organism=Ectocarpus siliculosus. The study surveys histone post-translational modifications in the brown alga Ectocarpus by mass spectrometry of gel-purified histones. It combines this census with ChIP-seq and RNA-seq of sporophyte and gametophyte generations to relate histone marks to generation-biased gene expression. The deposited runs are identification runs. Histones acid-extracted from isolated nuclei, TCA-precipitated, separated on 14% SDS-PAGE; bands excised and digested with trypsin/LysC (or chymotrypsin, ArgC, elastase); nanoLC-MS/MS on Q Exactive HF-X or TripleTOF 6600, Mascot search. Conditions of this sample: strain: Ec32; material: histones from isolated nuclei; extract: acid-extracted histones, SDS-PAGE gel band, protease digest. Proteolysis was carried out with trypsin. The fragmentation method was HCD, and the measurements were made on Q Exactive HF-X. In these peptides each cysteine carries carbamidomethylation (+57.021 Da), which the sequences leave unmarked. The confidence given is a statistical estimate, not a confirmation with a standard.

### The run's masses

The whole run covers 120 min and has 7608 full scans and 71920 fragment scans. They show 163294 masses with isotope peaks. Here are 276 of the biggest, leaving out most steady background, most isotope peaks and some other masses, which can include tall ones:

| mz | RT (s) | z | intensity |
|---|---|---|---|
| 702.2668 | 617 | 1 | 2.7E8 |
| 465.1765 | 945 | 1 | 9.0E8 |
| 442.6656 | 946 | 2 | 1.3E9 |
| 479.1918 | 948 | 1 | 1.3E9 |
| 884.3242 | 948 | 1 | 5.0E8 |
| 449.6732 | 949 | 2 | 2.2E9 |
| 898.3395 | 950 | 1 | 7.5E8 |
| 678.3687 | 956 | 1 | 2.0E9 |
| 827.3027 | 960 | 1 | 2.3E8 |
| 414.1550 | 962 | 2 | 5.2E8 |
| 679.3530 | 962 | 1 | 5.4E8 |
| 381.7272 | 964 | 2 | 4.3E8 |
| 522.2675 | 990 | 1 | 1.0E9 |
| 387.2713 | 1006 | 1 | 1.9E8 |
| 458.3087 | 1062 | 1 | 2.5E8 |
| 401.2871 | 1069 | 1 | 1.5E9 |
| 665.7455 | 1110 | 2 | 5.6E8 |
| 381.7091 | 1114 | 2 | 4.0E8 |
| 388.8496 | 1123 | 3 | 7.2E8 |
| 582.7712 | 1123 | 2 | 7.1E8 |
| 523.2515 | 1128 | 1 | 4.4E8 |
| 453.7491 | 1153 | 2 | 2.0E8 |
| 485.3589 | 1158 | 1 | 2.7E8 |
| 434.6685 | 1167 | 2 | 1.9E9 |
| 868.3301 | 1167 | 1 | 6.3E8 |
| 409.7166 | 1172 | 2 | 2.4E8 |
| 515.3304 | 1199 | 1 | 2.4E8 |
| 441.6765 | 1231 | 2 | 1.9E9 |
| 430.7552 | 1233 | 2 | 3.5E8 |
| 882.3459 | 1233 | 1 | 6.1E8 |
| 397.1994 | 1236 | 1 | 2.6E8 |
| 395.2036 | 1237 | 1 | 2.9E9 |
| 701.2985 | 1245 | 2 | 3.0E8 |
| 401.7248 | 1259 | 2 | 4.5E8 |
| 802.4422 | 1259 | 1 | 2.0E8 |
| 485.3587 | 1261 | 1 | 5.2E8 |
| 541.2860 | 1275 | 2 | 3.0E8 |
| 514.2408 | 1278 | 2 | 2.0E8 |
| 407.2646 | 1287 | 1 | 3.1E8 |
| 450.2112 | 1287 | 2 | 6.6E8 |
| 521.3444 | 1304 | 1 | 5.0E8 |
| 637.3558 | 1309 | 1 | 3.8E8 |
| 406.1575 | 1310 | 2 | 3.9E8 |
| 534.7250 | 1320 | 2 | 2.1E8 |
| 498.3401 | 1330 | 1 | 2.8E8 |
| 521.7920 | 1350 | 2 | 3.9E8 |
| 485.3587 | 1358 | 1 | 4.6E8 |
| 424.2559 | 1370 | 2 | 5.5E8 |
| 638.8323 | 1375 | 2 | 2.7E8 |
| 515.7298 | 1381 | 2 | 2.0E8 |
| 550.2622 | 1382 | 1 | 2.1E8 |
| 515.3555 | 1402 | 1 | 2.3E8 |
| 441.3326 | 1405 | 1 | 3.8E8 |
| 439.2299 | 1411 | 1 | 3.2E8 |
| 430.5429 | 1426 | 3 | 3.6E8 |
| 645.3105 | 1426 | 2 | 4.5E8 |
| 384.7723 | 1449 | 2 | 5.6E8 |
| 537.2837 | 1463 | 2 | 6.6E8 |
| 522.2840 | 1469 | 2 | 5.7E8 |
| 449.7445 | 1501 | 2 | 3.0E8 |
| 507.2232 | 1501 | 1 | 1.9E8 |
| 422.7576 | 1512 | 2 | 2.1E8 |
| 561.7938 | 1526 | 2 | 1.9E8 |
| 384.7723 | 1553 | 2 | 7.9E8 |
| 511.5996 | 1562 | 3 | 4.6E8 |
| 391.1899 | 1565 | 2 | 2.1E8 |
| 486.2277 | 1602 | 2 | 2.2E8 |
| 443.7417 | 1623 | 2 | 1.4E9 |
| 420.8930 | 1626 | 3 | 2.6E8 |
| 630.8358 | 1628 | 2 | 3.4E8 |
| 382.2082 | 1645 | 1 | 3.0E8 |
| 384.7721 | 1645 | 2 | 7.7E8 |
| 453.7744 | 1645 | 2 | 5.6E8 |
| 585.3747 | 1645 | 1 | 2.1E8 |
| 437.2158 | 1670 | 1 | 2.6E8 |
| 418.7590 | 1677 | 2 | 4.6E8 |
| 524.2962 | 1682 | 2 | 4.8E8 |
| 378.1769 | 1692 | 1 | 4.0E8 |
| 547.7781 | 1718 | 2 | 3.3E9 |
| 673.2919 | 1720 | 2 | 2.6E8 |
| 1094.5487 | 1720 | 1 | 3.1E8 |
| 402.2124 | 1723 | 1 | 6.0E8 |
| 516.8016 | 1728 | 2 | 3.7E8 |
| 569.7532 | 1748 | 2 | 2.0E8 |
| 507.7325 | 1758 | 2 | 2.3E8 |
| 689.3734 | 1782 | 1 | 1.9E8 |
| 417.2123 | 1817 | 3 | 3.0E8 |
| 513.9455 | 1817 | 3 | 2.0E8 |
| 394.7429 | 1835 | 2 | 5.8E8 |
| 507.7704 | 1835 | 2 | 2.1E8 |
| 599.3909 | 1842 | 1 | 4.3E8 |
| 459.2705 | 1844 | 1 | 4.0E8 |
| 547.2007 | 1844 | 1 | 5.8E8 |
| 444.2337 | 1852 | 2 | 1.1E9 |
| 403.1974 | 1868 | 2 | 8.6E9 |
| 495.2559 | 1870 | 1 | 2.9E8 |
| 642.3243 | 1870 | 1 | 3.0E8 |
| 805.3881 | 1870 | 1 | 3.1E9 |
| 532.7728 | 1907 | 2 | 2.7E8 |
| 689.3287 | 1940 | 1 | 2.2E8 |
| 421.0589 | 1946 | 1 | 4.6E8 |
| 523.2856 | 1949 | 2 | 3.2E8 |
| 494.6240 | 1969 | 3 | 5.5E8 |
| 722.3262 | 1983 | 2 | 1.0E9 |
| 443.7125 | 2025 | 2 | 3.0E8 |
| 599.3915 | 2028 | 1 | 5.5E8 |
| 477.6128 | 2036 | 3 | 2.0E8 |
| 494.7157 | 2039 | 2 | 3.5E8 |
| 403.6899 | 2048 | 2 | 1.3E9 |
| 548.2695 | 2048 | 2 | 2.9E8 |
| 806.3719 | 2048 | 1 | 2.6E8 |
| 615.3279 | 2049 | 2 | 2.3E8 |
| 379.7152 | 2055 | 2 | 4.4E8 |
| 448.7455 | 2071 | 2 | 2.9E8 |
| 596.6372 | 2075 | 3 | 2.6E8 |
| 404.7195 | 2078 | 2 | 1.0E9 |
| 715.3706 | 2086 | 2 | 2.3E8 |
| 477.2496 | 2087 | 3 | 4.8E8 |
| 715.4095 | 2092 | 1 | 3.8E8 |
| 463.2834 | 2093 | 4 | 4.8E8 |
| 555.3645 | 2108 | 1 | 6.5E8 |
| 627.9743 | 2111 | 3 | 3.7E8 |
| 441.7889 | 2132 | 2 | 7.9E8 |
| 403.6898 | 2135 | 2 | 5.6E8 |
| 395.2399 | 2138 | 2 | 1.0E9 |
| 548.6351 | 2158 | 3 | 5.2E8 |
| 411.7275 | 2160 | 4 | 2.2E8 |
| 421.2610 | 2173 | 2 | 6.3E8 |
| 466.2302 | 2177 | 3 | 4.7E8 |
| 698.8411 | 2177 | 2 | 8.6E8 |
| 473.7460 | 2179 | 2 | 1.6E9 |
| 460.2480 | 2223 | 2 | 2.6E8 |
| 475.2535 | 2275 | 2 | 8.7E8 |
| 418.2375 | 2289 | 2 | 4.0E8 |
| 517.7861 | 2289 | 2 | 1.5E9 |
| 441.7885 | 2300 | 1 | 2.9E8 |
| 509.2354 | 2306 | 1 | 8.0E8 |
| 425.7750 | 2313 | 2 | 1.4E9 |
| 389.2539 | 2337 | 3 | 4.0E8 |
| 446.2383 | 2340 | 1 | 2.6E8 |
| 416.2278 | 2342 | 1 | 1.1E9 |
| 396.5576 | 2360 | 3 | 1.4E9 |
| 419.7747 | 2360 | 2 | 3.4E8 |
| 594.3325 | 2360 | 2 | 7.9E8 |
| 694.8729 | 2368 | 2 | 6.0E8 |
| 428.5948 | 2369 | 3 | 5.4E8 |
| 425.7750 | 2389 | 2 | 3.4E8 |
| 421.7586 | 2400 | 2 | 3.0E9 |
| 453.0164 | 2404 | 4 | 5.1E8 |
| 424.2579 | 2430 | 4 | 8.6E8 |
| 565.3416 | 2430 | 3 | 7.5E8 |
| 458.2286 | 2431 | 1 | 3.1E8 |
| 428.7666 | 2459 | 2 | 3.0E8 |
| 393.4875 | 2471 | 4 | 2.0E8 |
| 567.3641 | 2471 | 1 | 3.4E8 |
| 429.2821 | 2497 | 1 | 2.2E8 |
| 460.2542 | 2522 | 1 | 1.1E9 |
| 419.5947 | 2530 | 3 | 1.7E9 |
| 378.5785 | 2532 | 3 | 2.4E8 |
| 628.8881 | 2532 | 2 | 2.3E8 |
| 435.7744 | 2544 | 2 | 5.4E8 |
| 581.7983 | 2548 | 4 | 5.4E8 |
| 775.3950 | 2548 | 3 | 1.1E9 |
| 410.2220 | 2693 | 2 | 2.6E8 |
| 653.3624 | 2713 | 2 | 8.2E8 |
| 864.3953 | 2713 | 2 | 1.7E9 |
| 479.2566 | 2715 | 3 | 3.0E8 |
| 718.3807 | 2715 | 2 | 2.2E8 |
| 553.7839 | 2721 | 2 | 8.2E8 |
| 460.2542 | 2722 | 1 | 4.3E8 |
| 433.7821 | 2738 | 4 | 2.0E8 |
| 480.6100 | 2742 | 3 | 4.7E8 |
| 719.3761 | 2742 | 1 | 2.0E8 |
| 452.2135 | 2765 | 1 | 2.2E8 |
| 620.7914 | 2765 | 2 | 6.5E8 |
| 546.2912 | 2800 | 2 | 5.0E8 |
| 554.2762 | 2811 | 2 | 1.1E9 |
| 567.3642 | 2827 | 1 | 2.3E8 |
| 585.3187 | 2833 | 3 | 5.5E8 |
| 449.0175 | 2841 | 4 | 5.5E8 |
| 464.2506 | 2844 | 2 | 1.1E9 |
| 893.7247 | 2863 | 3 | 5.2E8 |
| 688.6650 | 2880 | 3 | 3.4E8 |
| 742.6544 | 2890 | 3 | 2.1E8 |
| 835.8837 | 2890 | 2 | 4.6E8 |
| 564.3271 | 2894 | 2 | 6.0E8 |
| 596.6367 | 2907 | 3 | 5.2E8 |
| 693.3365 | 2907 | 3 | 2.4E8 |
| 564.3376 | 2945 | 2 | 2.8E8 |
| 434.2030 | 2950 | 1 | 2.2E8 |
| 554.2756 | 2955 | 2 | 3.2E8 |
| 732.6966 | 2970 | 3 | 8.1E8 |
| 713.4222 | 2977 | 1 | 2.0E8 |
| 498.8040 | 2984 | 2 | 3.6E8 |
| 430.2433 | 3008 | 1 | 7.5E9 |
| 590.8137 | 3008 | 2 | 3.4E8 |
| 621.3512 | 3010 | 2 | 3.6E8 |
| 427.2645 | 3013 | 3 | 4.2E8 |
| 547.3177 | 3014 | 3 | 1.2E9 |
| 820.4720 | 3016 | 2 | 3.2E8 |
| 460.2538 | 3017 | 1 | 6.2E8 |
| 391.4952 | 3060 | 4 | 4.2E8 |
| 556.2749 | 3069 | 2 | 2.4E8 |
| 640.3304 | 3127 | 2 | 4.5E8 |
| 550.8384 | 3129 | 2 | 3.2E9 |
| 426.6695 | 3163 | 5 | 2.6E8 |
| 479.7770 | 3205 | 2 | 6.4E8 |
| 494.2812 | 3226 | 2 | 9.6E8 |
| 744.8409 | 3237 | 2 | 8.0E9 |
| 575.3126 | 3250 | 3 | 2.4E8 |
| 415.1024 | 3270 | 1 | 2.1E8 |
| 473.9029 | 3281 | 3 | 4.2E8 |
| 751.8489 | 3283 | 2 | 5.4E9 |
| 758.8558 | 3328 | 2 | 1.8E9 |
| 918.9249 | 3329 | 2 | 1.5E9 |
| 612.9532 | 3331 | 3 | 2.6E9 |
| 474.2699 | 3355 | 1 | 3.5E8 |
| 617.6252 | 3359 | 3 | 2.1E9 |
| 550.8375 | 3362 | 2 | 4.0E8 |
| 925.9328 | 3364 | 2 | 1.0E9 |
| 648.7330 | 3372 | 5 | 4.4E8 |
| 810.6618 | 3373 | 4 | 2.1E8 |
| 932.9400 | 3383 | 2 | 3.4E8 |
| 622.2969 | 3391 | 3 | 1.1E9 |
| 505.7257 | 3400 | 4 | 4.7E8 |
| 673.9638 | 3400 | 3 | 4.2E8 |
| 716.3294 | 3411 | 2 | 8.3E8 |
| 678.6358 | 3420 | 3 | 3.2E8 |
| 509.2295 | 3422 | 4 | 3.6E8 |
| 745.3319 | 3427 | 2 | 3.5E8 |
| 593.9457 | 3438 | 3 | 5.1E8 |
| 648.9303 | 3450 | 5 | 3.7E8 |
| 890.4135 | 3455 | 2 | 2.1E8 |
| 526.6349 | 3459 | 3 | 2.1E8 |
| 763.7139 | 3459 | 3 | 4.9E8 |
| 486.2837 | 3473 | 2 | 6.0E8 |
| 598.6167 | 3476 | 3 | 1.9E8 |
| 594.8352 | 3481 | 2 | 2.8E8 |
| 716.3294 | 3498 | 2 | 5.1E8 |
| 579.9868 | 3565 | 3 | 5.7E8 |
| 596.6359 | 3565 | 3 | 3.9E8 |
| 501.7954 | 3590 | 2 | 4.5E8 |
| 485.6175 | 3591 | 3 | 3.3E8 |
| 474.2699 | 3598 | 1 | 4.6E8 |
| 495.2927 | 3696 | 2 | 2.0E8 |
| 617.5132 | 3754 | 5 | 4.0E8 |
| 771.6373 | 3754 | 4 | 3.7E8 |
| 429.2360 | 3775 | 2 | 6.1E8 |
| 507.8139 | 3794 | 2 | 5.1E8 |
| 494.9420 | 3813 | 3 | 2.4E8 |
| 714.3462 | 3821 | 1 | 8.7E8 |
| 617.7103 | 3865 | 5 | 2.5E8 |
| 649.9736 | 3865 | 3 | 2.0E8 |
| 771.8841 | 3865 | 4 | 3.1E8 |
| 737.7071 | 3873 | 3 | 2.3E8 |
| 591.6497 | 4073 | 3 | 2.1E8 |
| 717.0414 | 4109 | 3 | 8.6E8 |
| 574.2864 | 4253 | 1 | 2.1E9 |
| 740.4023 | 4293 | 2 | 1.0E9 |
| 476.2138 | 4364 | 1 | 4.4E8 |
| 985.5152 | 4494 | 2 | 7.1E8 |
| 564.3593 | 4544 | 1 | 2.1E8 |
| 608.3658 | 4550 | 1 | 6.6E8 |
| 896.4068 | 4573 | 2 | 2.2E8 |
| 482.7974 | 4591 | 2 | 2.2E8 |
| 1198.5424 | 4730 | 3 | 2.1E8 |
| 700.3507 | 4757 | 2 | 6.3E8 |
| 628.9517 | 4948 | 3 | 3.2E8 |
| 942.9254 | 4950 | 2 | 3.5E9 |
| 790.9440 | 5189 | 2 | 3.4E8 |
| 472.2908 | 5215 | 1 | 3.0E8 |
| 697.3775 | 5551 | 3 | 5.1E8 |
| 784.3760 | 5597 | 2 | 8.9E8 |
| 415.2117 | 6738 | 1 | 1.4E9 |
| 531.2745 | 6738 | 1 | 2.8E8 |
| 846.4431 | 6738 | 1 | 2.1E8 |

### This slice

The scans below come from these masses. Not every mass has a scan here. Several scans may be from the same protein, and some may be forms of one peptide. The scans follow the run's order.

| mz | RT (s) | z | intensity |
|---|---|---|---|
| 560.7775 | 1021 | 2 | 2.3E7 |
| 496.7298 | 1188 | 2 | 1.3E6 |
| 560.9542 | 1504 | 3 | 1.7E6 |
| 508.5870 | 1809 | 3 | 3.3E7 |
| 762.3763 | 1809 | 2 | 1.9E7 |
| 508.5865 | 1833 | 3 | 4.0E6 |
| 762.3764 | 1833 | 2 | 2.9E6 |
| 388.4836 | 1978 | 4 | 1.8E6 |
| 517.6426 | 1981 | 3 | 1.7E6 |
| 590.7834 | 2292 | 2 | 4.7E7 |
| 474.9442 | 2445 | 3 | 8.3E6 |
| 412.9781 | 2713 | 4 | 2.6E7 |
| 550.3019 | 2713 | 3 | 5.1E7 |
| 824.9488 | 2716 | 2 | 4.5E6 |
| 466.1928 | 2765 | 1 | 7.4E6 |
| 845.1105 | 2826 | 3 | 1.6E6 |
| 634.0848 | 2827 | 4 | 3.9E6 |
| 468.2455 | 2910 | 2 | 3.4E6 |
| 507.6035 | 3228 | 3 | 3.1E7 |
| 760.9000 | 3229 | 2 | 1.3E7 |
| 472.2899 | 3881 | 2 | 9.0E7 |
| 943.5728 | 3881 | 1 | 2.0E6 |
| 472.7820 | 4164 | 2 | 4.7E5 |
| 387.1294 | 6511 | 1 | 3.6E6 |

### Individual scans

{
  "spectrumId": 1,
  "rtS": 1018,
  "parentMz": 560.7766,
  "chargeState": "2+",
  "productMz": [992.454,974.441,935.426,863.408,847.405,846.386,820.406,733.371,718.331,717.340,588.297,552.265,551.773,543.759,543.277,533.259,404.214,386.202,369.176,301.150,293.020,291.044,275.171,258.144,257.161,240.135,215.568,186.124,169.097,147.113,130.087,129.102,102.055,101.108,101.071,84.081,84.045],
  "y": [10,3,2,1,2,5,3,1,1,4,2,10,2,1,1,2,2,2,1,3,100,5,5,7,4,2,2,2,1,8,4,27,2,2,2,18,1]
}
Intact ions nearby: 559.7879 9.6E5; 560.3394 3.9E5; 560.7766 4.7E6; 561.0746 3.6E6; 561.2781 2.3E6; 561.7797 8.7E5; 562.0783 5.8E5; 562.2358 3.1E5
Labelled peaks: y1 +K 147.113 | y2 +Q 275.171 | y3 +E 404.214 | y4 +E 533.259 | y6 +SL 733.371 | y7 +S 820.406 | y8 +D 935.426 | y9 +G 992.454 | b2 +KG 186.124 | b3 +D 301.150 | b6 +SSL 588.297 | b7 +E 717.340 | b8 +E 846.386 | b9 +Q 974.441 | y1-H2O 129.102 | y1-NH3 130.087 | y2-H2O 257.161 | y2-NH3 258.144 | y3-H2O 386.202 | b2-NH3 169.097 | a1 101.108 | p-H2O++ 551.773 | p-NH3++ 552.265 | immonium E-H2O 84.045 | immonium K-NH3 84.081 | immonium Q 101.071 | immonium E 102.055
Sequence: KGDSSLEEQK (confidence 99%)

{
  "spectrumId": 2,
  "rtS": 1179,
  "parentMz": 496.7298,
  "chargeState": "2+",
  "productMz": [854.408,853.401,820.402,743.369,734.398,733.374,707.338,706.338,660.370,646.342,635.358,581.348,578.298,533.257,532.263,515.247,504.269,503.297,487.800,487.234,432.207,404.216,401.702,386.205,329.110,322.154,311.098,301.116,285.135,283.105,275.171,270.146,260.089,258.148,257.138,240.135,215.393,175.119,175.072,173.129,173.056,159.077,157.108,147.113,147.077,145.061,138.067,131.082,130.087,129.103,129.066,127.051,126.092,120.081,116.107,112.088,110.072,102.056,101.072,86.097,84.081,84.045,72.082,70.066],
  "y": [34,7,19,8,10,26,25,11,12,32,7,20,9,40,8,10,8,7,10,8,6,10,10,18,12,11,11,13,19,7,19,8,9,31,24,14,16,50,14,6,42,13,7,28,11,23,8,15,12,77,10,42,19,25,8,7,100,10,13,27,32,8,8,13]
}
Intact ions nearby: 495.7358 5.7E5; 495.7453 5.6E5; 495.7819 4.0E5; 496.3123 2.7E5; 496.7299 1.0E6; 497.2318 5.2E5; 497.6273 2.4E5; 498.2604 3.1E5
Compared with scan 1, this peptide measures about 128.09 Da lighter. Shared peaks include scan 1's y1, y2, y3, y4, y6 and y7. Moved by the same mass: scan 1's b3 to 173.056 (b2 here).
Labelled peaks: y1 +K 147.113 | y2 +Q 275.171 | y3 +E 404.216 | y4 +E 533.257 | y5 +L 646.342 | y6 +S 733.374 | y7 +S 820.402 | b2 +GD 173.056 | b3 +S 260.089 | y1-H2O 129.103 | y1-NH3 130.087 | y2-NH3 258.148 | y3-H2O 386.205 | y4-H2O 515.247 | y7-H2O++ 401.702 | b4-H2O 329.110 | a2 145.061 | immonium E-H2O 84.045 | immonium K-NH3 84.081 | immonium L/I 86.097 | immonium Q 101.072 | immonium E 102.056
Sequence: GDSSLEEQK (confidence 99%)

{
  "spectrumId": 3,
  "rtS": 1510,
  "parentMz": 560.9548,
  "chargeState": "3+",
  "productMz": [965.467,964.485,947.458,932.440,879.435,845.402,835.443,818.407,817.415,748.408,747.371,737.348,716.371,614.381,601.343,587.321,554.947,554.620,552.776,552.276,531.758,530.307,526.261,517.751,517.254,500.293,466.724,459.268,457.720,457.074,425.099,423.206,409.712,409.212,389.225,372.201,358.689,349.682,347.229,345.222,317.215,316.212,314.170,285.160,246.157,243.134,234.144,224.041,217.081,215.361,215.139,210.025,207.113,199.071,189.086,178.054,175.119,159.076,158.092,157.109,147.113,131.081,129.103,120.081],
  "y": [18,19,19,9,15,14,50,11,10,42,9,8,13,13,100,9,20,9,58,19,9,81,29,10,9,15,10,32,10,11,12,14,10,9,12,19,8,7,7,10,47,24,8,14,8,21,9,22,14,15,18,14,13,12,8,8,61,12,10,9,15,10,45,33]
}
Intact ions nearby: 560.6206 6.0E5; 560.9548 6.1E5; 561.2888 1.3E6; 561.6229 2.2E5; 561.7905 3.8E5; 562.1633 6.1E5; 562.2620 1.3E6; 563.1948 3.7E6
Labelled peaks: y1 +R 175.119 | y2 +A 246.157 | y3 +V 345.222 | y4 +N 459.268 | y5 +A 530.307 | y6 +A 601.343 | y7 +F 748.408 | y8 +S 835.443 | y9 +E 964.485 | b3 +RTN 372.201 | b4 +K 500.293 | b5 +S 587.321 | b6 +E 716.371 | b6++ 358.689 | b7 +E 845.402 | b7++ 423.206 | b8 +S 932.440 | b8++ 466.724 | y1-H2O 157.109 | y1-NH3 158.092 | y8-NH3 818.407 | y8-NH3++ 409.712 | y9-NH3 947.458 | b5-H2O++ 285.160 | b6-H2O++ 349.682 | b8-H2O++ 457.720 | a7 817.415 | p-H2O+++ 554.620 | p-NH3+++ 554.947 | int(SE-CO) 189.086 | int(SE-H2O) 199.071 | int(SE) 217.081 | immonium F 120.081
Sequence: RTNKSEESFAANVAR via the M+1 peak (confidence 99%)

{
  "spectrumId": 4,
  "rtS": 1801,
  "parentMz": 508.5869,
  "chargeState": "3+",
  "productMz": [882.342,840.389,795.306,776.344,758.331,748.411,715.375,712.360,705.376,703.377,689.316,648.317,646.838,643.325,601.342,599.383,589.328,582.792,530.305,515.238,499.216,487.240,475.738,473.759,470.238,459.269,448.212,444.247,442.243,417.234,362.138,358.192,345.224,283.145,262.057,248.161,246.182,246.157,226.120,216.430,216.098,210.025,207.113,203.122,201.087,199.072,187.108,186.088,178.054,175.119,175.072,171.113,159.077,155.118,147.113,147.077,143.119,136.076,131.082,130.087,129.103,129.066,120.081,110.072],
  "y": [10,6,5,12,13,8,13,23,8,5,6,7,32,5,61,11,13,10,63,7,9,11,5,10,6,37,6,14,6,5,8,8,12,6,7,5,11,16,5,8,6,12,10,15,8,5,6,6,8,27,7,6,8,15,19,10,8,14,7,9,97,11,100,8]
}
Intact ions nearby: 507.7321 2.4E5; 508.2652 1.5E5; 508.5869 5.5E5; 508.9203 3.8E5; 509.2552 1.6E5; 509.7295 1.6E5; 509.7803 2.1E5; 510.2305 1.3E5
Labelled peaks: y1 +R 175.119 | y2 +A 246.157 | y3 +V 345.224 | y4 +N 459.269 | y5 +A 530.305 | y6 +A 601.342 | y7 +F 748.411 | b2 +TN 216.098 | b6 689.316 | b7 +S 776.344 | y4-NH3 442.243 | b2-NH3 199.072 | b4-H2O++ 207.113 | b7-H2O 758.331 | int(VA-CO) 143.119 | int(VA) 171.113 | int(AN) 186.088 | immonium F 120.081
Sequence: TNKSEESFAANVAR (confidence 99%)

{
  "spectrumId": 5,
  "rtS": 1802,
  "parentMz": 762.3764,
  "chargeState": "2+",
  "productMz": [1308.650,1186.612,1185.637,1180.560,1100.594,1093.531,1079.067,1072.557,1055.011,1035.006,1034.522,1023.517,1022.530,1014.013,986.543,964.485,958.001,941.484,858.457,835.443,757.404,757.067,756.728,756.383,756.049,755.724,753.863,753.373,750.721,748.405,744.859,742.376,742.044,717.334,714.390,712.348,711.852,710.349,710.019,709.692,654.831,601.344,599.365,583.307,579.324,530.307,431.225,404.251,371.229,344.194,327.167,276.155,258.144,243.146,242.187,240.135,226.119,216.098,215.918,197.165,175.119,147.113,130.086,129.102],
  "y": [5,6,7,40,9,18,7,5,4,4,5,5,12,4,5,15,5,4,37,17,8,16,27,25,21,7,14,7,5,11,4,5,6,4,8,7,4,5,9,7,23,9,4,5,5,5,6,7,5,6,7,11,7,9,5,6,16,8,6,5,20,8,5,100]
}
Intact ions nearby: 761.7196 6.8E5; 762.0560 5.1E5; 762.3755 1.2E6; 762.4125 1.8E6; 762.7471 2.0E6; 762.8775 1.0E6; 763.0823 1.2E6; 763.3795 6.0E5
The same neutral mass as scan 4, at another charge and at about the same time. Shared peaks include that scan's b2, y1, y5, y6 and y7.
Labelled peaks: y1 +R 175.119 | y5 530.307 | y6 +A 601.344 | y7 +F 748.405 | y8 +S 835.443 | y9 +E 964.485 | y10 +E 1093.531 | y11 +S 1180.560 | y12 +K 1308.650 | y12++ 654.831 | y13++ +N 711.852 | b2 +TN 216.098 | b3 +K 344.194 | b4 +S 431.225 | b3-NH3 327.167 | p-H2O++ 753.373 | p-NH3++ 753.863 | y13++ 13C 712.348
Sequence: TNKSEESFAANVAR (confidence 99%)
Probably mixed in: KIESEKEDLINKPDEIKEK [z=3] - y1 147.113 | b2 242.187 | y2 276.155 | b3 371.229 | y3 404.251 | y7 858.457 | b9 1072.557 | y9 1100.594 | b10 1185.637

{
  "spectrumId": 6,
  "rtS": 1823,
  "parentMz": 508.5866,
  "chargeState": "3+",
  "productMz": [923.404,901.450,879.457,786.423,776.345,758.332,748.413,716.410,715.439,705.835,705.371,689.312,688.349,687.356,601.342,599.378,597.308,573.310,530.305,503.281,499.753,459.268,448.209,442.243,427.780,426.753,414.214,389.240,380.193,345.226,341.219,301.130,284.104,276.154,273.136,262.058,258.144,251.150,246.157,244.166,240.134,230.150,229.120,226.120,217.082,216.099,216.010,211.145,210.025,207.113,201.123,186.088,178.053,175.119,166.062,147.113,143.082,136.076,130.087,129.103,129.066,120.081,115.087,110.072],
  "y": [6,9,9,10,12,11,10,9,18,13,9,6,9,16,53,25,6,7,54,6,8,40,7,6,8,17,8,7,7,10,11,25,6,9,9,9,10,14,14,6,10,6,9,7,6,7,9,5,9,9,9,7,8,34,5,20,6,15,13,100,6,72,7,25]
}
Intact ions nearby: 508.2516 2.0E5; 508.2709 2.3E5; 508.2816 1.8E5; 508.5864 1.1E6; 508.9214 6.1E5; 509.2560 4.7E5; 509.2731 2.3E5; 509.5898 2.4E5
Same neutral mass as scan 5, in a different charge state and at about the same time. Recurring here: that scan's b2, y1, y5, y6 and y7.
Labelled peaks: y1 +R 175.119 | y2 +A 246.157 | y3 +V 345.226 | y4 +N 459.268 | y5 +A 530.305 | y6 +A 601.342 | y7 +F 748.413 | b2 +TN 216.099 | b6 689.312 | b7 +S 776.345 | b8 +F 923.404 | y4-NH3 442.243 | b4-H2O++ 207.113 | b7-H2O 758.332 | immonium F 120.081
Sequence: TNKSEESFAANVAR (confidence 99%)
Probably mixed in: IDVNNANVR [z=2] - b2 229.120 | y5 573.310 | y6 687.356 | y7 786.423 | y8 901.450

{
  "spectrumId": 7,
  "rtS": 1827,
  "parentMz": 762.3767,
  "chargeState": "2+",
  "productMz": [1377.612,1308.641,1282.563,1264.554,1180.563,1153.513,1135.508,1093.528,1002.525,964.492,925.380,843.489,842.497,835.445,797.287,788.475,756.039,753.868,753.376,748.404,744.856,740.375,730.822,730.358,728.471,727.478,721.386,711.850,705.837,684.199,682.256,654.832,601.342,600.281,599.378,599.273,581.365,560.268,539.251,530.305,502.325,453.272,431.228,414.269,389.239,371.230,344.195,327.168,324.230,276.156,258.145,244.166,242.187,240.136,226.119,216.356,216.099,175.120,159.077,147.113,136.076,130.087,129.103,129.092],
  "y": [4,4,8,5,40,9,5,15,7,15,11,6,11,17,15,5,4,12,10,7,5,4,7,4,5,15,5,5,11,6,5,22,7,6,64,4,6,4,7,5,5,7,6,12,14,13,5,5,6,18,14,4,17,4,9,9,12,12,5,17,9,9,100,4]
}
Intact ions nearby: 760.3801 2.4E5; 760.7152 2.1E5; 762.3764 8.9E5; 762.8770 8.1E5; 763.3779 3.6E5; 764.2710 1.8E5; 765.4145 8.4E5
The same neutral mass as scan 4, at another charge and at about the same time. Recurring here: scan 4's b2, y1, y5, y6 and y7.
Labelled peaks: y1 +R 175.120 | y5 530.305 | y6 +A 601.342 | y7 +F 748.404 | y8 +S 835.445 | y9 +E 964.492 | y10 +E 1093.528 | y11 +S 1180.563 | y12 +K 1308.641 | y12++ 654.832 | y13++ +N 711.850 | b2 +TN 216.099 | b3 +K 344.195 | b4 +S 431.228 | b5 +E 560.268 | b3-NH3 327.168 | p-H2O++ 753.376 | p-NH3++ 753.868
Sequence: TNKSEESFAANVAR (confidence 99%)

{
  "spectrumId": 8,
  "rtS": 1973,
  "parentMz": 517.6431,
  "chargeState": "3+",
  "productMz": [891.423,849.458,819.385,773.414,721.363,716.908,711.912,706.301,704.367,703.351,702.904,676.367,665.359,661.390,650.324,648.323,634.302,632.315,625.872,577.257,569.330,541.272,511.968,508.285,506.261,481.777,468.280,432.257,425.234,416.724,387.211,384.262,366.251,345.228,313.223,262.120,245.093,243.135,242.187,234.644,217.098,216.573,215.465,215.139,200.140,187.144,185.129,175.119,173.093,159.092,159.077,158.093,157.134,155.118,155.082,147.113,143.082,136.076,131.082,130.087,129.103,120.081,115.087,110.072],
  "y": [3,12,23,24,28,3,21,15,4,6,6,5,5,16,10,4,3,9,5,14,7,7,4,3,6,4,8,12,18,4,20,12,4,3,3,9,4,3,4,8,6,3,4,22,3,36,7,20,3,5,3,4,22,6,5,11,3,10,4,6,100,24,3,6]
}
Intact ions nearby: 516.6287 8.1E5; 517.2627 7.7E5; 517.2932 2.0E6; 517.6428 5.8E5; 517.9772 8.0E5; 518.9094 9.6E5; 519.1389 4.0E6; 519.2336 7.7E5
Labelled peaks: y1 +R 175.119 | y3 +HR 468.280 | y3++ 234.644 | y10++ 569.330 | y11++ +L 625.872 | y12++ +A 661.390 | y13++ +T 711.912 | y1-NH3 158.093 | y13-H2O++ 702.904 | p-NH3+++ 511.968 | immonium H 110.072
Sequence: KTALTIGIAVDHRR (confidence 90%)

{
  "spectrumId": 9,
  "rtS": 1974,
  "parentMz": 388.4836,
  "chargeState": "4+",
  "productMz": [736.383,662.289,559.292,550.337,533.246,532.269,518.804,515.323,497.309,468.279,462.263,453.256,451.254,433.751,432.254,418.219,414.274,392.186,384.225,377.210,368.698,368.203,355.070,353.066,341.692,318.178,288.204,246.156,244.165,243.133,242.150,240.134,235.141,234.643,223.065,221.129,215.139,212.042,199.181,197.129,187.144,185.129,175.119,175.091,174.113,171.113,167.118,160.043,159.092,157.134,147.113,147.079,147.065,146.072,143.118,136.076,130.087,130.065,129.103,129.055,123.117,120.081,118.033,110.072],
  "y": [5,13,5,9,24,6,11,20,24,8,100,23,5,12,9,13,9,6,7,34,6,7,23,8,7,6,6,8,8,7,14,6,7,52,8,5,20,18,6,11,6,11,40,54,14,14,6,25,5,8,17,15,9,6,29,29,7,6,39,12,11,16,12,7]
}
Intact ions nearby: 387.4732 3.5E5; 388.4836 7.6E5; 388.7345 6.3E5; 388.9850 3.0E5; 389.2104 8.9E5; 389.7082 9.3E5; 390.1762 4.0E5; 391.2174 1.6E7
The same neutral mass as scan 8, in a different charge state and at about the same time. Shared peaks include that scan's y1, y3 and y3++.
Labelled peaks: y1 +R 175.119 | y3 +HR 468.279 | y3++ 234.643 | y5++ +VD 341.692 | y6++ +A 377.210 | y7++ +I 433.751 | y8++ +G 462.263 | y9++ +I 518.804 | b4 414.274 | b5 +T 515.323 | y3-NH3 451.254 | y6-NH3 736.383 | y6-H2O++ 368.203 | y6-NH3++ 368.698 | y8-H2O++ 453.256 | b5-H2O 497.309 | p-NH3++++ 384.225 | int(GIA) 242.150 | immonium H 110.072
Sequence: KTALTIGIAVDHRR (confidence 99%)

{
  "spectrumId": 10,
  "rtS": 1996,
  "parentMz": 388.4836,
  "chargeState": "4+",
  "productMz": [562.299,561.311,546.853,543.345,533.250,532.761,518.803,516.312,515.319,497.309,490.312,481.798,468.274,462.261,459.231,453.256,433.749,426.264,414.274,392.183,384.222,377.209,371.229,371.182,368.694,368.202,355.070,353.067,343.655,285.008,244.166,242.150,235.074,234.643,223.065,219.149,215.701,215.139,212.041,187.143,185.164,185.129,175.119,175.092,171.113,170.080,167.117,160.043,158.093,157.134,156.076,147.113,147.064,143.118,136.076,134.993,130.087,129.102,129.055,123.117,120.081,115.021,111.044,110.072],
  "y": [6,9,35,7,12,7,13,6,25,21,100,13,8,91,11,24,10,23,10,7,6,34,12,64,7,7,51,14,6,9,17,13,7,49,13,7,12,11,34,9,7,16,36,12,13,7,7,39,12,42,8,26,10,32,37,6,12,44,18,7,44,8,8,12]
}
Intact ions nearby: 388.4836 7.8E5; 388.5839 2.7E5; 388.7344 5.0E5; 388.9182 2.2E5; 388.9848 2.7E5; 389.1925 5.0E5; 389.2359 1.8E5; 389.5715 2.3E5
The same precursor as scan 9 and at about the same time. The peaks in common include that scan's b5, y1, y3, y3++, y6++, y7++, y8++ and y9++.
Labelled peaks: y1 +R 175.119 | y3 +HR 468.274 | y3++ 234.643 | y6++ +AVD 377.209 | y7++ +I 433.749 | y8++ +G 462.261 | y9++ +I 518.803 | b4 414.274 | b5 +T 515.319 | y1-NH3 158.093 | y6-H2O++ 368.202 | y6-NH3++ 368.694 | y8-H2O++ 453.256 | b5-H2O 497.309 | p-NH3++++ 384.222 | int(GIA) 242.150 | immonium H 110.072
Sequence: KTALTIGIAVDHRR (confidence 99%)

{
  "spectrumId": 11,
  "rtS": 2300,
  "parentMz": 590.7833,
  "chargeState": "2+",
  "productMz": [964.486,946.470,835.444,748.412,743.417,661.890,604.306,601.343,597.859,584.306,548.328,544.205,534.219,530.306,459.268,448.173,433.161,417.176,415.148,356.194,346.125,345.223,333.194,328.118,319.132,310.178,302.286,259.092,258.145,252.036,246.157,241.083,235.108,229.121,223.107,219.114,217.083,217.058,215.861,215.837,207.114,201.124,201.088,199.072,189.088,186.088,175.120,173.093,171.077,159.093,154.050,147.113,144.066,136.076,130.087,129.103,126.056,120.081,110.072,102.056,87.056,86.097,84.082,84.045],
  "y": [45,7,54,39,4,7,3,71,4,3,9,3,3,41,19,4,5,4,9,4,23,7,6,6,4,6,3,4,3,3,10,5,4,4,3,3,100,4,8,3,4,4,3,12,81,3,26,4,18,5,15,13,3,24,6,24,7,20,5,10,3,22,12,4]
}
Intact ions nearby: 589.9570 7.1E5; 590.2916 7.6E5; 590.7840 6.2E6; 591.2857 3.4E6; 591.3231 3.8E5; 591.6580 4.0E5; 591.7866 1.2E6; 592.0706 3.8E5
Compared with scan 6, the neutral mass is about 343.19 Da lighter. The peaks in common include scan 6's y1, y2, y3, y4, y5, y6 and y7. Moved by the same mass: that scan's b6 to 346.125 (b3 here), b7 to 433.161 (b4 here).
Labelled peaks: y1 +R 175.120 | y2 +A 246.157 | y3 +V 345.223 | y4 +N 459.268 | y5 +A 530.306 | y6 +A 601.343 | y7 +F 748.412 | y8 +S 835.444 | y9 +E 964.486 | b2 +SE 217.083 | b3 +E 346.125 | b4 +S 433.161 | y9-H2O 946.470 | b2-H2O 199.072 | b3-H2O 328.118 | b4-H2O 415.148 | a2 189.088 | int(AN) 186.088 | int(SF-CO) 207.114 | int(FA) 219.114 | int(SF) 235.108 | int(EE-H2O) 241.083 | int(EE) 259.092 | int(AANV) 356.194 | immonium E-H2O 84.045 | immonium N 87.056 | immonium E 102.056 | immonium F 120.081
Sequence: SEESFAANVAR (confidence 99%)

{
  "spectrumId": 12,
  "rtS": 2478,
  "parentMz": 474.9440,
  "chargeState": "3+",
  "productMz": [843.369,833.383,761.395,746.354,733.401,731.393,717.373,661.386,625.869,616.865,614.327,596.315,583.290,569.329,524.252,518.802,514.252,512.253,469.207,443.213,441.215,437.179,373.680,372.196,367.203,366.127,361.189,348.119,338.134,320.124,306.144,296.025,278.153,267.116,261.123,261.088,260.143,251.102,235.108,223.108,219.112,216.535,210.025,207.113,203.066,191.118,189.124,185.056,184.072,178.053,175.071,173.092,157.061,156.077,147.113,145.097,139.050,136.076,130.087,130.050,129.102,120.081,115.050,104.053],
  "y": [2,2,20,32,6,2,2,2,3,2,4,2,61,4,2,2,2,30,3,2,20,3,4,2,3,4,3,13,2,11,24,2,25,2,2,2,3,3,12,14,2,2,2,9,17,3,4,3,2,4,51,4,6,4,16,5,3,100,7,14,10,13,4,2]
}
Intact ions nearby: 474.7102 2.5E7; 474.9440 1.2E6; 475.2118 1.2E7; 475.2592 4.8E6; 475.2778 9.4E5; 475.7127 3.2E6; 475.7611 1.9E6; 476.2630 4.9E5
Relative to scan 8, this peptide measures about 128.10 Da lighter. Recurring here: scan 8's y10++, y11++ and y12++.
Labelled peaks: y9++ 518.802 | y10++ +T 569.329 | y11++ +L 625.869 | y12++ +A 661.386 | b2 +TA 173.092 | y11-H2O++ 616.865 | a2 145.097
Sequence: TALTIGIAVDHRR (confidence 90%)
Probably mixed in: DSYAAYMK [z=2] - y1 147.113 | b2 203.066 | y2 278.153 | b3 366.127 | y3 441.215 | y4 512.253 | y5 583.290 | y6 746.354 | y7 833.383

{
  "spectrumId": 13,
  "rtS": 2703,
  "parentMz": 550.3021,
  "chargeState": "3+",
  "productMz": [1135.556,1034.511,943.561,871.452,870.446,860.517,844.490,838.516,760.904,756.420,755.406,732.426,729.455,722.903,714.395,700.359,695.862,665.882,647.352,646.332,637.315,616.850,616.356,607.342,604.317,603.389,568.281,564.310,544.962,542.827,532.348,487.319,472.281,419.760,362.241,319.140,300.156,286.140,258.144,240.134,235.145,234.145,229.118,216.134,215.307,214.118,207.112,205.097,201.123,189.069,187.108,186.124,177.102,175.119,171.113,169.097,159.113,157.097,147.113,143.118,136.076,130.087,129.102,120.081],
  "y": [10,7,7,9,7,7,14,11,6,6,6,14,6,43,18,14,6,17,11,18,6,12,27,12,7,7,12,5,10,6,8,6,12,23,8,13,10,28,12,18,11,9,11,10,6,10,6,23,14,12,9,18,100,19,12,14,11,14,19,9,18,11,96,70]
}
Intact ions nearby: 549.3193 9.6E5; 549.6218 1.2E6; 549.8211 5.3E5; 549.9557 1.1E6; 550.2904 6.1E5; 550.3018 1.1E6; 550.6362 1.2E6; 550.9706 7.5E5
Labelled peaks: y1 +K 147.113 | y3 +SK 362.241 | y5 +GI 532.348 | y6 +A 603.389 | y7 +E 732.426 | y8 +K 860.517 | y11++ +EEL 616.356 | y12++ +V 665.882 | y13++ +N 722.903 | b2 +GF 205.097 | b3 +N 319.140 | y1-H2O 129.102 | y1-NH3 130.087 | y10-H2O++ 542.827 | y11-H2O++ 607.342 | y13-NH3++ 714.395 | a2 177.102 | int(GIS-H2O) 240.134 | int(GIS) 258.144 | immonium F 120.081
Sequence: GFNVEELKEAGISKK (confidence 98%)

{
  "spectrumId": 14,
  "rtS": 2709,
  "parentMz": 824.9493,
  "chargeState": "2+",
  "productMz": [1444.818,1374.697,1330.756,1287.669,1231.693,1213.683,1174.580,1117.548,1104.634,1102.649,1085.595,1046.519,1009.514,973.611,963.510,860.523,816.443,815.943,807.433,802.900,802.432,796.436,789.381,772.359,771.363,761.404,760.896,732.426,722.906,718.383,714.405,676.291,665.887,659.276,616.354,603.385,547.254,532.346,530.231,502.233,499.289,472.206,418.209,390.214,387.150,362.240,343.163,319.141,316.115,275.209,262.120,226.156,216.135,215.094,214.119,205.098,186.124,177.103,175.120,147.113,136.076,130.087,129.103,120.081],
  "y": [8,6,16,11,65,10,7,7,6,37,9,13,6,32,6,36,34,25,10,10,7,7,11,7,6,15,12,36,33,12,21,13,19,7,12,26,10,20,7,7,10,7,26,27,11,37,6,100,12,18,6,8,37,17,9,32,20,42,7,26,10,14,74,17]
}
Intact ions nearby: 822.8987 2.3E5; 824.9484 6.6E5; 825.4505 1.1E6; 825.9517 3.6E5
The same neutral mass as scan 13, at another charge and at about the same time. Recurring here: scan 13's y3, y5, y6, y7, y8, y11++, y12++ and y13++.
Labelled peaks: y1 +K 147.113 | y2 +K 275.209 | y3 +S 362.240 | y5 +GI 532.346 | y6 +A 603.385 | y7 +E 732.426 | y8 +K 860.523 | y9 +L 973.611 | y10 +E 1102.649 | y11 +E 1231.693 | y11++ 616.354 | y12 +V 1330.756 | y12++ 665.887 | y13 +N 1444.818 | y13++ 722.906 | y14++ +F 796.436 | b2 +GF 205.098 | b3 +N 319.141 | b4 +V 418.209 | b5 +E 547.254 | b6 +E 676.291 | b7 +L 789.381 | b9 +KE 1046.519 | b10 +A 1117.548 | b11 +G 1174.580 | b12 +I 1287.669 | b13 +S 1374.697 | y1-H2O 129.103 | y1-NH3 130.087 | y11-H2O 1213.683 | b5-NH3 530.231 | b6-NH3 659.276 | b7-H2O 771.363 | b7-NH3 772.359 | a2 177.103 | a4 390.214 | p-H2O++ 815.943 | p-NH3++ 816.443 | int(NV-CO) 186.124 | int(NV) 214.119 | int(SK) 216.135 | int(FN) 262.120 | int(NVE) 343.163 | int(NVEE) 472.206 | immonium F 120.081
Sequence: GFNVEELKEAGISKK (confidence 99%)

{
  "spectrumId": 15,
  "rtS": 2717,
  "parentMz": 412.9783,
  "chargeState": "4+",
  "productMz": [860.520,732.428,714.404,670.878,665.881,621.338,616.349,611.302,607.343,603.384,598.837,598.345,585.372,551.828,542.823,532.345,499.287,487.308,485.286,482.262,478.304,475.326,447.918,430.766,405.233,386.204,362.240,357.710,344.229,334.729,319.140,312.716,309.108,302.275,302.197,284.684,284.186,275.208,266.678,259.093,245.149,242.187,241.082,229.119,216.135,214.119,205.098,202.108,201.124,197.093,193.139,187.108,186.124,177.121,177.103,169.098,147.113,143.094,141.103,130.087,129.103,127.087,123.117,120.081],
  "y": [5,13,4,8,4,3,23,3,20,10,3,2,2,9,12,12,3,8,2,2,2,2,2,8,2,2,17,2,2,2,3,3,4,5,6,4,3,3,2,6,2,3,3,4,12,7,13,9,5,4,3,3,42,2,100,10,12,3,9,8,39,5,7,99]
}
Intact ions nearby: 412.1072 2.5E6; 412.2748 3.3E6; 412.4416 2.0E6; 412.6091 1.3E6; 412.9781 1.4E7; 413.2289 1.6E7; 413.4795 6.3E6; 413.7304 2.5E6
Same neutral mass as scan 14, at another charge and at about the same time. Recurring here: that scan's y2, y3, y5, y6, y7, y8, y11++ and y12++.
Labelled peaks: y1 +K 147.113 | y2 +K 275.208 | y3 +S 362.240 | y4 +I 475.326 | y5 +G 532.345 | y5++ 266.678 | y6 +A 603.384 | y6++ 302.197 | y7 +E 732.428 | y8 +K 860.520 | y8++ 430.766 | y9++ +L 487.308 | y10++ +E 551.828 | y11++ +E 616.349 | y12++ +V 665.881 | b2 +GF 205.098 | b3 +N 319.140 | y1-H2O 129.103 | y1-NH3 130.087 | y3-H2O 344.229 | y6-H2O 585.372 | y7-H2O++ 357.710 | y9-H2O++ 478.304 | y10-H2O++ 542.823 | y11-H2O++ 607.343 | a2 177.103 | int(NV-CO) 186.124 | int(IS) 201.124 | int(NV) 214.119 | int(SK) 216.135 | int(VE) 229.119 | int(EE-H2O) 241.082 | int(LK) 242.187 | int(EE) 259.093 | int(KEAG) 386.204 | immonium F 120.081
Sequence: GFNVEELKEAGISKK (confidence 99%)

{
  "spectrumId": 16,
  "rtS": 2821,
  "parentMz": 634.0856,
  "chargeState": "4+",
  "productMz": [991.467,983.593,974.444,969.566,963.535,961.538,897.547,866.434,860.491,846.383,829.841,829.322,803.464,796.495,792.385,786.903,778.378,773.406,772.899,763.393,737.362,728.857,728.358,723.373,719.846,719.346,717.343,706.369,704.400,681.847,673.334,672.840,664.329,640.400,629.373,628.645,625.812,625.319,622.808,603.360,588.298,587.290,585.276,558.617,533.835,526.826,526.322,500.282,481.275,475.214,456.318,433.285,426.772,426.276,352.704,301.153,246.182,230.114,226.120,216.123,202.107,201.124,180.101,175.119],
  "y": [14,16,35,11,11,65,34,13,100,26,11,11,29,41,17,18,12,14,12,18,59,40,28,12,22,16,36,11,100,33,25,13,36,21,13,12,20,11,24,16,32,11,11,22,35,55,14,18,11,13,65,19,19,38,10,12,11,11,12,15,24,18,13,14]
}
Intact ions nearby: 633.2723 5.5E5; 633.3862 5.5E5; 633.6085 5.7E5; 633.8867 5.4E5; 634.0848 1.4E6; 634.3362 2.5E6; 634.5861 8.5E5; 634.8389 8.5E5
Against scan 1, the neutral mass is about 1412.77 Da heavier. Shared peaks include that scan's b3, b6, b7, b8 and b9.
Labelled peaks: y2 +VK 246.182 | y4 +PL 456.318 | y5 +M(ox) 603.360 | y6 +T 704.400 | y6++ 352.704 | y7 +V 803.464 | y8 +G 860.491 | y9 +T 961.538 | y9++ 481.275 | b3 +KGD 301.153 | b5 +SS 475.214 | b6 +L 588.298 | b7 +E 717.343 | b8 +E 846.383 | b9 +Q 974.444 | b11++ +KA 587.290 | b12++ +A 622.808 | b13++ +T 673.334 | b14++ +Q 737.362 | b15++ +V 786.903 | b16+++ +T 558.617 | b22+++ 763.393 | y6-CH4SO 640.400 | y8-CH4SO 796.495 | y9-CH4SO 897.547 | b13-H2O++ 664.329 | b14-H2O++ 728.358 | b14-NH3++ 728.857 | b15-NH3++ 778.378 | int(SL) 201.124 | int(TQ) 230.114
Sequence: KGDSSLEEQKAATQVTGVTM(ox)PLVK (confidence 99%)

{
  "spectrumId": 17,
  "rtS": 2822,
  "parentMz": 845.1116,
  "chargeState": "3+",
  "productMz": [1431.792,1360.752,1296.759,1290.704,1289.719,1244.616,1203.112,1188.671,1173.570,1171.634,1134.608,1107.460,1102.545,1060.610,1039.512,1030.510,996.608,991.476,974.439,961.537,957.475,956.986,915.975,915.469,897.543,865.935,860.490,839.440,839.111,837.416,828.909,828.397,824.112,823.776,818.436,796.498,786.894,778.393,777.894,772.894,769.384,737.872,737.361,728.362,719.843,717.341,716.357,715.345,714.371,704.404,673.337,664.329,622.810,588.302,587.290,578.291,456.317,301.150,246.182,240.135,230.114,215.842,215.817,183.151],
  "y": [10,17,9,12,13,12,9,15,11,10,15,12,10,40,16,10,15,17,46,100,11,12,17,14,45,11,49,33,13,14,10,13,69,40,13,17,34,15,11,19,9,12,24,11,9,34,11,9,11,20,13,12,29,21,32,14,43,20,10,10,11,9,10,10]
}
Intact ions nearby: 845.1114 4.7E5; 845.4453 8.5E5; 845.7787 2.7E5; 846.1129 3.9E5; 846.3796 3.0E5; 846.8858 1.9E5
Same neutral mass as scan 16, in a different charge state and at about the same time. Recurring here: scan 16's b13++, b14++, b15++, y2, y4, y6, y8 and y9.
Labelled peaks: y2 +VK 246.182 | y4 +PL 456.317 | y6 +TM(ox) 704.404 | y8 +GV 860.490 | y9 +T 961.537 | y10 +V 1060.610 | y11 +Q 1188.671 | y12 +T 1289.719 | y13 +A 1360.752 | y14 +A 1431.792 | y23++ 1203.112 | b3 +KGD 301.150 | b6 +SSL 588.302 | b7 +E 717.341 | b9 +EQ 974.439 | b10 +K 1102.545 | b11 +A 1173.570 | b11++ 587.290 | b12 +A 1244.616 | b12++ 622.810 | b13++ +T 673.337 | b14++ +Q 737.361 | b15++ +V 786.894 | b16++ +T 837.416 | b17++ +G 865.935 | b18++ +V 915.469 | b20++ +TM(ox) 1039.512 | y8-CH4SO 796.498 | y9-CH4SO 897.543 | y10-CH4SO 996.608 | y11-NH3 1171.634 | y13-CH4SO 1296.759 | b11-H2O++ 578.291 | b13-H2O++ 664.329 | b14-H2O++ 728.362 | b15-H2O++ 777.894 | b15-NH3++ 778.393 | b16-NH3++ 828.909 | b19-H2O++ 956.986 | b19-NH3++ 957.475 | b20-H2O++ 1030.510 | p-CH4SO+++ 823.776 | p-H2O+++ 839.111 | p-NH3+++ 839.440 | int(TQ) 230.114 | p-CH4SO+++ 13C 824.112 | b18++ 13C 915.975
Sequence: KGDSSLEEQKAATQVTGVTM(ox)PLVK (confidence 99%)

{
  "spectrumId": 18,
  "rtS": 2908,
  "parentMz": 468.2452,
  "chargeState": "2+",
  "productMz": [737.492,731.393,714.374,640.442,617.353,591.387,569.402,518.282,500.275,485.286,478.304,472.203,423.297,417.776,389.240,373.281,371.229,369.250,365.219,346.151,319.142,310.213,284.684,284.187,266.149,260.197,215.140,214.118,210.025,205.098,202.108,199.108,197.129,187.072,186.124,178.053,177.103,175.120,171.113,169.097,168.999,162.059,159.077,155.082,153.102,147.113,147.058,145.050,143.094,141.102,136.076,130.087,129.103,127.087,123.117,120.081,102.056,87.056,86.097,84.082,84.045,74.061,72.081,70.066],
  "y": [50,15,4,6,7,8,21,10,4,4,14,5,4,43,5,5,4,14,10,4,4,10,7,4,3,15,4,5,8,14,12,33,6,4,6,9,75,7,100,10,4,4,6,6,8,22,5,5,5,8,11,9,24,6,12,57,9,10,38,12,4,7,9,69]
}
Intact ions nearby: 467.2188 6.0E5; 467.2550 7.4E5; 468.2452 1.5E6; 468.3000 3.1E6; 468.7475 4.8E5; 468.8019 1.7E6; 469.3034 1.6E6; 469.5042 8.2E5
Relative to scan 14, the neutral mass is about 713.41 Da lighter. The peaks in common include that scan's b2, b3 and y1. Shifted by that mass: that scan's y9 to 260.197 (y2 here), y10 to 389.240 (y3 here), y11 to 518.282 (y4 here), y12 to 617.353 (y5 here), y13 to 731.393 (y6 here).
Labelled peaks: y1 +K 147.113 | y2 +L 260.197 | y3 +E 389.240 | y4 +E 518.282 | y5 +V 617.353 | y6 +N 731.393 | b2 +GF 205.098 | b3 +N 319.142 | y1-H2O 129.103 | y1-NH3 130.087 | y3-H2O 371.229 | y4-H2O 500.275 | y6-NH3 714.374 | a2 177.103 | int(NVEE) 472.203 | immonium V 72.081 | immonium E-H2O 84.045 | immonium K-NH3 84.082 | immonium L/I 86.097 | immonium N 87.056 | immonium E 102.056 | immonium F 120.081
Sequence: GFNVEELK (confidence 99%)
Probably mixed in: TPPAPVLLK [z=2] - b2 199.108 | y3 373.281 | y5 569.402 | y6 640.442 | y7 737.492

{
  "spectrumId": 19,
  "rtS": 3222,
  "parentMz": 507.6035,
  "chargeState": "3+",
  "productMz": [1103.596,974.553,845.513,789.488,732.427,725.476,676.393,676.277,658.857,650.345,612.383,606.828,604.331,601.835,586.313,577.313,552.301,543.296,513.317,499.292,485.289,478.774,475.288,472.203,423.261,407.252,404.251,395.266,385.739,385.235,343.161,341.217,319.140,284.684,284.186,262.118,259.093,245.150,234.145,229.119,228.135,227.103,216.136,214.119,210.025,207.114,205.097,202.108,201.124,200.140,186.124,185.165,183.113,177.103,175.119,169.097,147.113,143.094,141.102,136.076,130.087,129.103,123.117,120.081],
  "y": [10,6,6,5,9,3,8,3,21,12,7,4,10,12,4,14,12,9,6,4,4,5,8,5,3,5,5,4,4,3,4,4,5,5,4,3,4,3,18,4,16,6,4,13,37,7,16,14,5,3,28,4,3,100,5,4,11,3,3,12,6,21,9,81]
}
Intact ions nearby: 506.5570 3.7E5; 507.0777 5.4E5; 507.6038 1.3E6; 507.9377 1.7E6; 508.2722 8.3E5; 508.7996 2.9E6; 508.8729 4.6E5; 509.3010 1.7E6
Against scan 14, this peptide measures about 128.10 Da lighter. Recurring here: that scan's b2, b3 and y1. Moved by the same mass: that scan's y3 to 234.145 (y2 here), y5 to 404.251 (y4 here), y6 to 475.288 (y5 here), y7 to 604.331 (y6 here), y8 to 732.427 (y7 here).
Labelled peaks: y1 +K 147.113 | y2 +S 234.145 | y4 +GI 404.251 | y5 +A 475.288 | y6 +E 604.331 | y7 +K 732.427 | y8 +L 845.513 | y8++ 423.261 | y9 +E 974.553 | y10 +E 1103.596 | y10++ 552.301 | y11++ +V 601.835 | y12++ +N 658.857 | b2 +GF 205.097 | b3 +N 319.140 | y1-H2O 129.103 | y1-NH3 130.087 | y2-H2O 216.136 | y9-H2O++ 478.774 | y10-H2O++ 543.296 | y12-NH3++ 650.345 | a2 177.103 | int(IS-H2O) 183.113 | int(NV-CO) 186.124 | int(IS) 201.124 | int(NV) 214.119 | int(VE) 229.119 | int(EE) 259.093 | int(FN) 262.118 | int(NVE) 343.161 | int(NVEE) 472.203 | immonium F 120.081
Sequence: GFNVEELKEAGISK (confidence 99%)

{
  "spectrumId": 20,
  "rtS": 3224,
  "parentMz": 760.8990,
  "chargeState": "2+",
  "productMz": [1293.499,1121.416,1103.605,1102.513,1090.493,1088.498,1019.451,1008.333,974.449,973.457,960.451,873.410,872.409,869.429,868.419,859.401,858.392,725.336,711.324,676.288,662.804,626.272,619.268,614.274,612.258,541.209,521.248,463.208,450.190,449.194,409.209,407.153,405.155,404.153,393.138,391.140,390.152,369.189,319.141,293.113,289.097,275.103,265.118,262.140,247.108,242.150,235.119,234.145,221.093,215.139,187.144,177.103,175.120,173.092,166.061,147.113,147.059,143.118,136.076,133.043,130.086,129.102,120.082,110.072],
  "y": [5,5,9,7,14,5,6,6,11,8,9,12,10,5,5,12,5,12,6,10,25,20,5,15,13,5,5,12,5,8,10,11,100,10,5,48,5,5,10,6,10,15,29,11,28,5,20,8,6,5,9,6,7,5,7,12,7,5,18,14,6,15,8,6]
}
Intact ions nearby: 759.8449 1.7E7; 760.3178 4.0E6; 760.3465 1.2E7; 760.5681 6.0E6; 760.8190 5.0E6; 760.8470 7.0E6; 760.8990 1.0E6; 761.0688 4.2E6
The same neutral mass as scan 19, at another charge and at about the same time. Recurring here: scan 19's b3, y1, y2 and y10.
Labelled peaks: y1 +K 147.113 | y2 +S 234.145 | y10 1103.605 | b3 +GFN 319.141 | y1-H2O 129.102 | y1-NH3 130.086 | a2 177.103 | immonium F 120.082
Sequence: GFNVEELKEAGISK (confidence 90%)

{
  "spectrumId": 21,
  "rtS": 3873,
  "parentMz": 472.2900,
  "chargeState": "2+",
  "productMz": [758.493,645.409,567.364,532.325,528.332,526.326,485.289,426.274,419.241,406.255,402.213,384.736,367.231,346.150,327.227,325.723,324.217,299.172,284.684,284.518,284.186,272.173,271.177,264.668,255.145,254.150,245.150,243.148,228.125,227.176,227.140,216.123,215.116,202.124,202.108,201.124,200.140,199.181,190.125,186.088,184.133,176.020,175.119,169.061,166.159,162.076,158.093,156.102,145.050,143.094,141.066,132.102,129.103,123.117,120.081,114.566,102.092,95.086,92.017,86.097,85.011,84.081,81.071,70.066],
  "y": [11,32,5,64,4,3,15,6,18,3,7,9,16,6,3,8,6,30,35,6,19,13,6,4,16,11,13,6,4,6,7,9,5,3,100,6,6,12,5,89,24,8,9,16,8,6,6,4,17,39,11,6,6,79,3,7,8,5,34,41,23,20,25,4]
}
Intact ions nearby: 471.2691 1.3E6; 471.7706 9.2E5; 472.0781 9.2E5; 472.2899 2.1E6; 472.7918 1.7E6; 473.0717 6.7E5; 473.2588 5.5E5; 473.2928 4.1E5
Labelled peaks: y1 +R 175.119 | y2 +P 272.173 | y3 +F 419.241 | y4 +I 532.325 | y5 +I 645.409 | y6 +L 758.493 | b2 +AN 186.088 | b3 +L 299.172 | y2-NH3 255.145 | y3-NH3 402.213 | b2-NH3 169.061 | a2 158.093 | a3 271.177 | immonium P 70.066 | immonium L/I 86.097 | immonium F 120.081
Sequence: ANLIIFPR (confidence 99%)

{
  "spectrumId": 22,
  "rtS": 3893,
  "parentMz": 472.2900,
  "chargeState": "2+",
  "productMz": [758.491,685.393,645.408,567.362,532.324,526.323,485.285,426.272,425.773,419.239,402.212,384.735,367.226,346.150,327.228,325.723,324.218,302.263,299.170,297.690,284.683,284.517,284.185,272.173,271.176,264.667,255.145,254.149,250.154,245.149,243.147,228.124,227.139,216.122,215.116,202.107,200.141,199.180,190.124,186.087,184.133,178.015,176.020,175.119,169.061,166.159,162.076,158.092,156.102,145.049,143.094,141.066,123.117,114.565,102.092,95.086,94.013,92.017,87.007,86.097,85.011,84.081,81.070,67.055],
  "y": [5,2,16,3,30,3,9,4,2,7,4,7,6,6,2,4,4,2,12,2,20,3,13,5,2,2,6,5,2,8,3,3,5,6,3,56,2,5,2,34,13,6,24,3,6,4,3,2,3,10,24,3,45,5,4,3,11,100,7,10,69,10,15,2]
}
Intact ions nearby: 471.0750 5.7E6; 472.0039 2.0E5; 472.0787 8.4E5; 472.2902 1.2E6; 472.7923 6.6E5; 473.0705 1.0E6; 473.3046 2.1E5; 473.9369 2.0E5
The same precursor as scan 21 and at about the same time. Recurring here: that scan's b2, b3, y1, y2, y3, y4, y5 and y6.
Labelled peaks: y1 +R 175.119 | y2 +P 272.173 | y3 +F 419.239 | y4 +I 532.324 | y5 +I 645.408 | y6 +L 758.491 | b2 +AN 186.087 | b3 +L 299.170 | y2-NH3 255.145 | y3-NH3 402.212 | b2-NH3 169.061 | a2 158.092 | a3 271.176 | immonium L/I 86.097
Sequence: ANLIIFPR (confidence 99%)

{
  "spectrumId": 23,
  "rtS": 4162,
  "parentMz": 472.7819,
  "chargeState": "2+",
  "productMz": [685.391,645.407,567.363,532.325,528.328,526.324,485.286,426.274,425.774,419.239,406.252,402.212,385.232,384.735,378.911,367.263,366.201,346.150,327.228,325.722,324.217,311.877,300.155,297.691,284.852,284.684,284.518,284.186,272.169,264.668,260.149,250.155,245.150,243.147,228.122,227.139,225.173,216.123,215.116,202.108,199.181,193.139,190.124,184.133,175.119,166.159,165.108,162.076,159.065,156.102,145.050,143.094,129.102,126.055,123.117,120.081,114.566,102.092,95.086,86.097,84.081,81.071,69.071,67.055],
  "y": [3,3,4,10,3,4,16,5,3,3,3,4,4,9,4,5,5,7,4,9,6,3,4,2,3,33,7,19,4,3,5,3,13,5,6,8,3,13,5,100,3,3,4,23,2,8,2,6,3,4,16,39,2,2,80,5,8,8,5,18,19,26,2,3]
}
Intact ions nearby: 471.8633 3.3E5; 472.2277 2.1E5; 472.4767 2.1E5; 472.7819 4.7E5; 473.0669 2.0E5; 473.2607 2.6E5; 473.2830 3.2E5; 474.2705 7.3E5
Compared with scan 21, the neutral mass is about 0.98 Da heavier. Recurring here: that scan's y1, y2, y3, y4 and y5. Moved by the same mass: that scan's b3 to 300.155.
Labelled peaks: y1 +R 175.119 | y2 +P 272.169 | y3 +F 419.239 | y4 +I 532.325 | y5 +I 645.407 | b3 +AN(deam)L 300.155 | b5 +II 526.324 | y3-NH3 402.212 | immonium L/I 86.097 | immonium F 120.081
Sequence: AN(deam)LIIFPR (confidence 70%)

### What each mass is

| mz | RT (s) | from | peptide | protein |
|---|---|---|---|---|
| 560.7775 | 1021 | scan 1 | KGDSSLEEQK | 60S ribosomal protein L13 (D7G7K6) |
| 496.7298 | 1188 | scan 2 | GDSSLEEQK | 60S ribosomal protein L13 (D7G7K6) |
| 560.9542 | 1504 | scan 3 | RTNKSEESFAANVAR via the M+1 peak | 60S ribosomal protein L13 (D7G7K6) |
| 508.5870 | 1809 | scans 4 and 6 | TNKSEESFAANVAR | 60S ribosomal protein L13 (D7G7K6) |
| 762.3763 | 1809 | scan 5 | TNKSEESFAANVAR | 60S ribosomal protein L13 (D7G7K6) |
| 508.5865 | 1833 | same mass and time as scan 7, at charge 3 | TNKSEESFAANVAR | 60S ribosomal protein L13 (D7G7K6) |
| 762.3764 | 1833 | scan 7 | TNKSEESFAANVAR | 60S ribosomal protein L13 (D7G7K6) |
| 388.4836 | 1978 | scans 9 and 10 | KTALTIGIAVDHRR | 60S ribosomal protein L13 (D7G7K6) |
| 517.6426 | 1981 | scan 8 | KTALTIGIAVDHRR | 60S ribosomal protein L13 (D7G7K6) |
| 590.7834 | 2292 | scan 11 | SEESFAANVAR | 60S ribosomal protein L13 (D7G7K6) |
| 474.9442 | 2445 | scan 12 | TALTIGIAVDHRR | 60S ribosomal protein L13 (D7G7K6) |
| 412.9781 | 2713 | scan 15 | GFNVEELKEAGISKK | 60S ribosomal protein L13 (D7G7K6) |
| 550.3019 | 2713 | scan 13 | GFNVEELKEAGISKK | 60S ribosomal protein L13 (D7G7K6) |
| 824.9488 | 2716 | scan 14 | GFNVEELKEAGISKK | 60S ribosomal protein L13 (D7G7K6) |
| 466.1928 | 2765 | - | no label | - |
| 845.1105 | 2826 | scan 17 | KGDSSLEEQKAATQVTGVTM(ox)PLVK | 60S ribosomal protein L13 (D7G7K6) |
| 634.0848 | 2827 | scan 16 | KGDSSLEEQKAATQVTGVTM(ox)PLVK | 60S ribosomal protein L13 (D7G7K6) |
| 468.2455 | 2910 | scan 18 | GFNVEELK | 60S ribosomal protein L13 (D7G7K6) |
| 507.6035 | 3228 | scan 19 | GFNVEELKEAGISK | 60S ribosomal protein L13 (D7G7K6) |
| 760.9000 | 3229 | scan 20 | GFNVEELKEAGISK | 60S ribosomal protein L13 (D7G7K6) |
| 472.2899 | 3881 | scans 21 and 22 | ANLIIFPR | 60S ribosomal protein L13 (D7G7K6) |
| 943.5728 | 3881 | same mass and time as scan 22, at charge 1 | ANLIIFPR | 60S ribosomal protein L13 (D7G7K6) |
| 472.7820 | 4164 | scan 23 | AN(deam)LIIFPR (uncertain) | 60S ribosomal protein L13 (D7G7K6), if the peptide is right |
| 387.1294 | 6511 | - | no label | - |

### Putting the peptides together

- Scans 1, 2, 3, 4, 5, 6, 7, 8, 9, 10, 11, 12, 13, 14, 15, 16, 17, 18, 19, 20, 21 and 22: 12 peptides of 60S ribosomal protein L13 (Esi_0084_0036, D7G7K6). These scans cover residues 73-114, 120-127 and 135-158 of its 204 residues. Scan 23 may belong here too.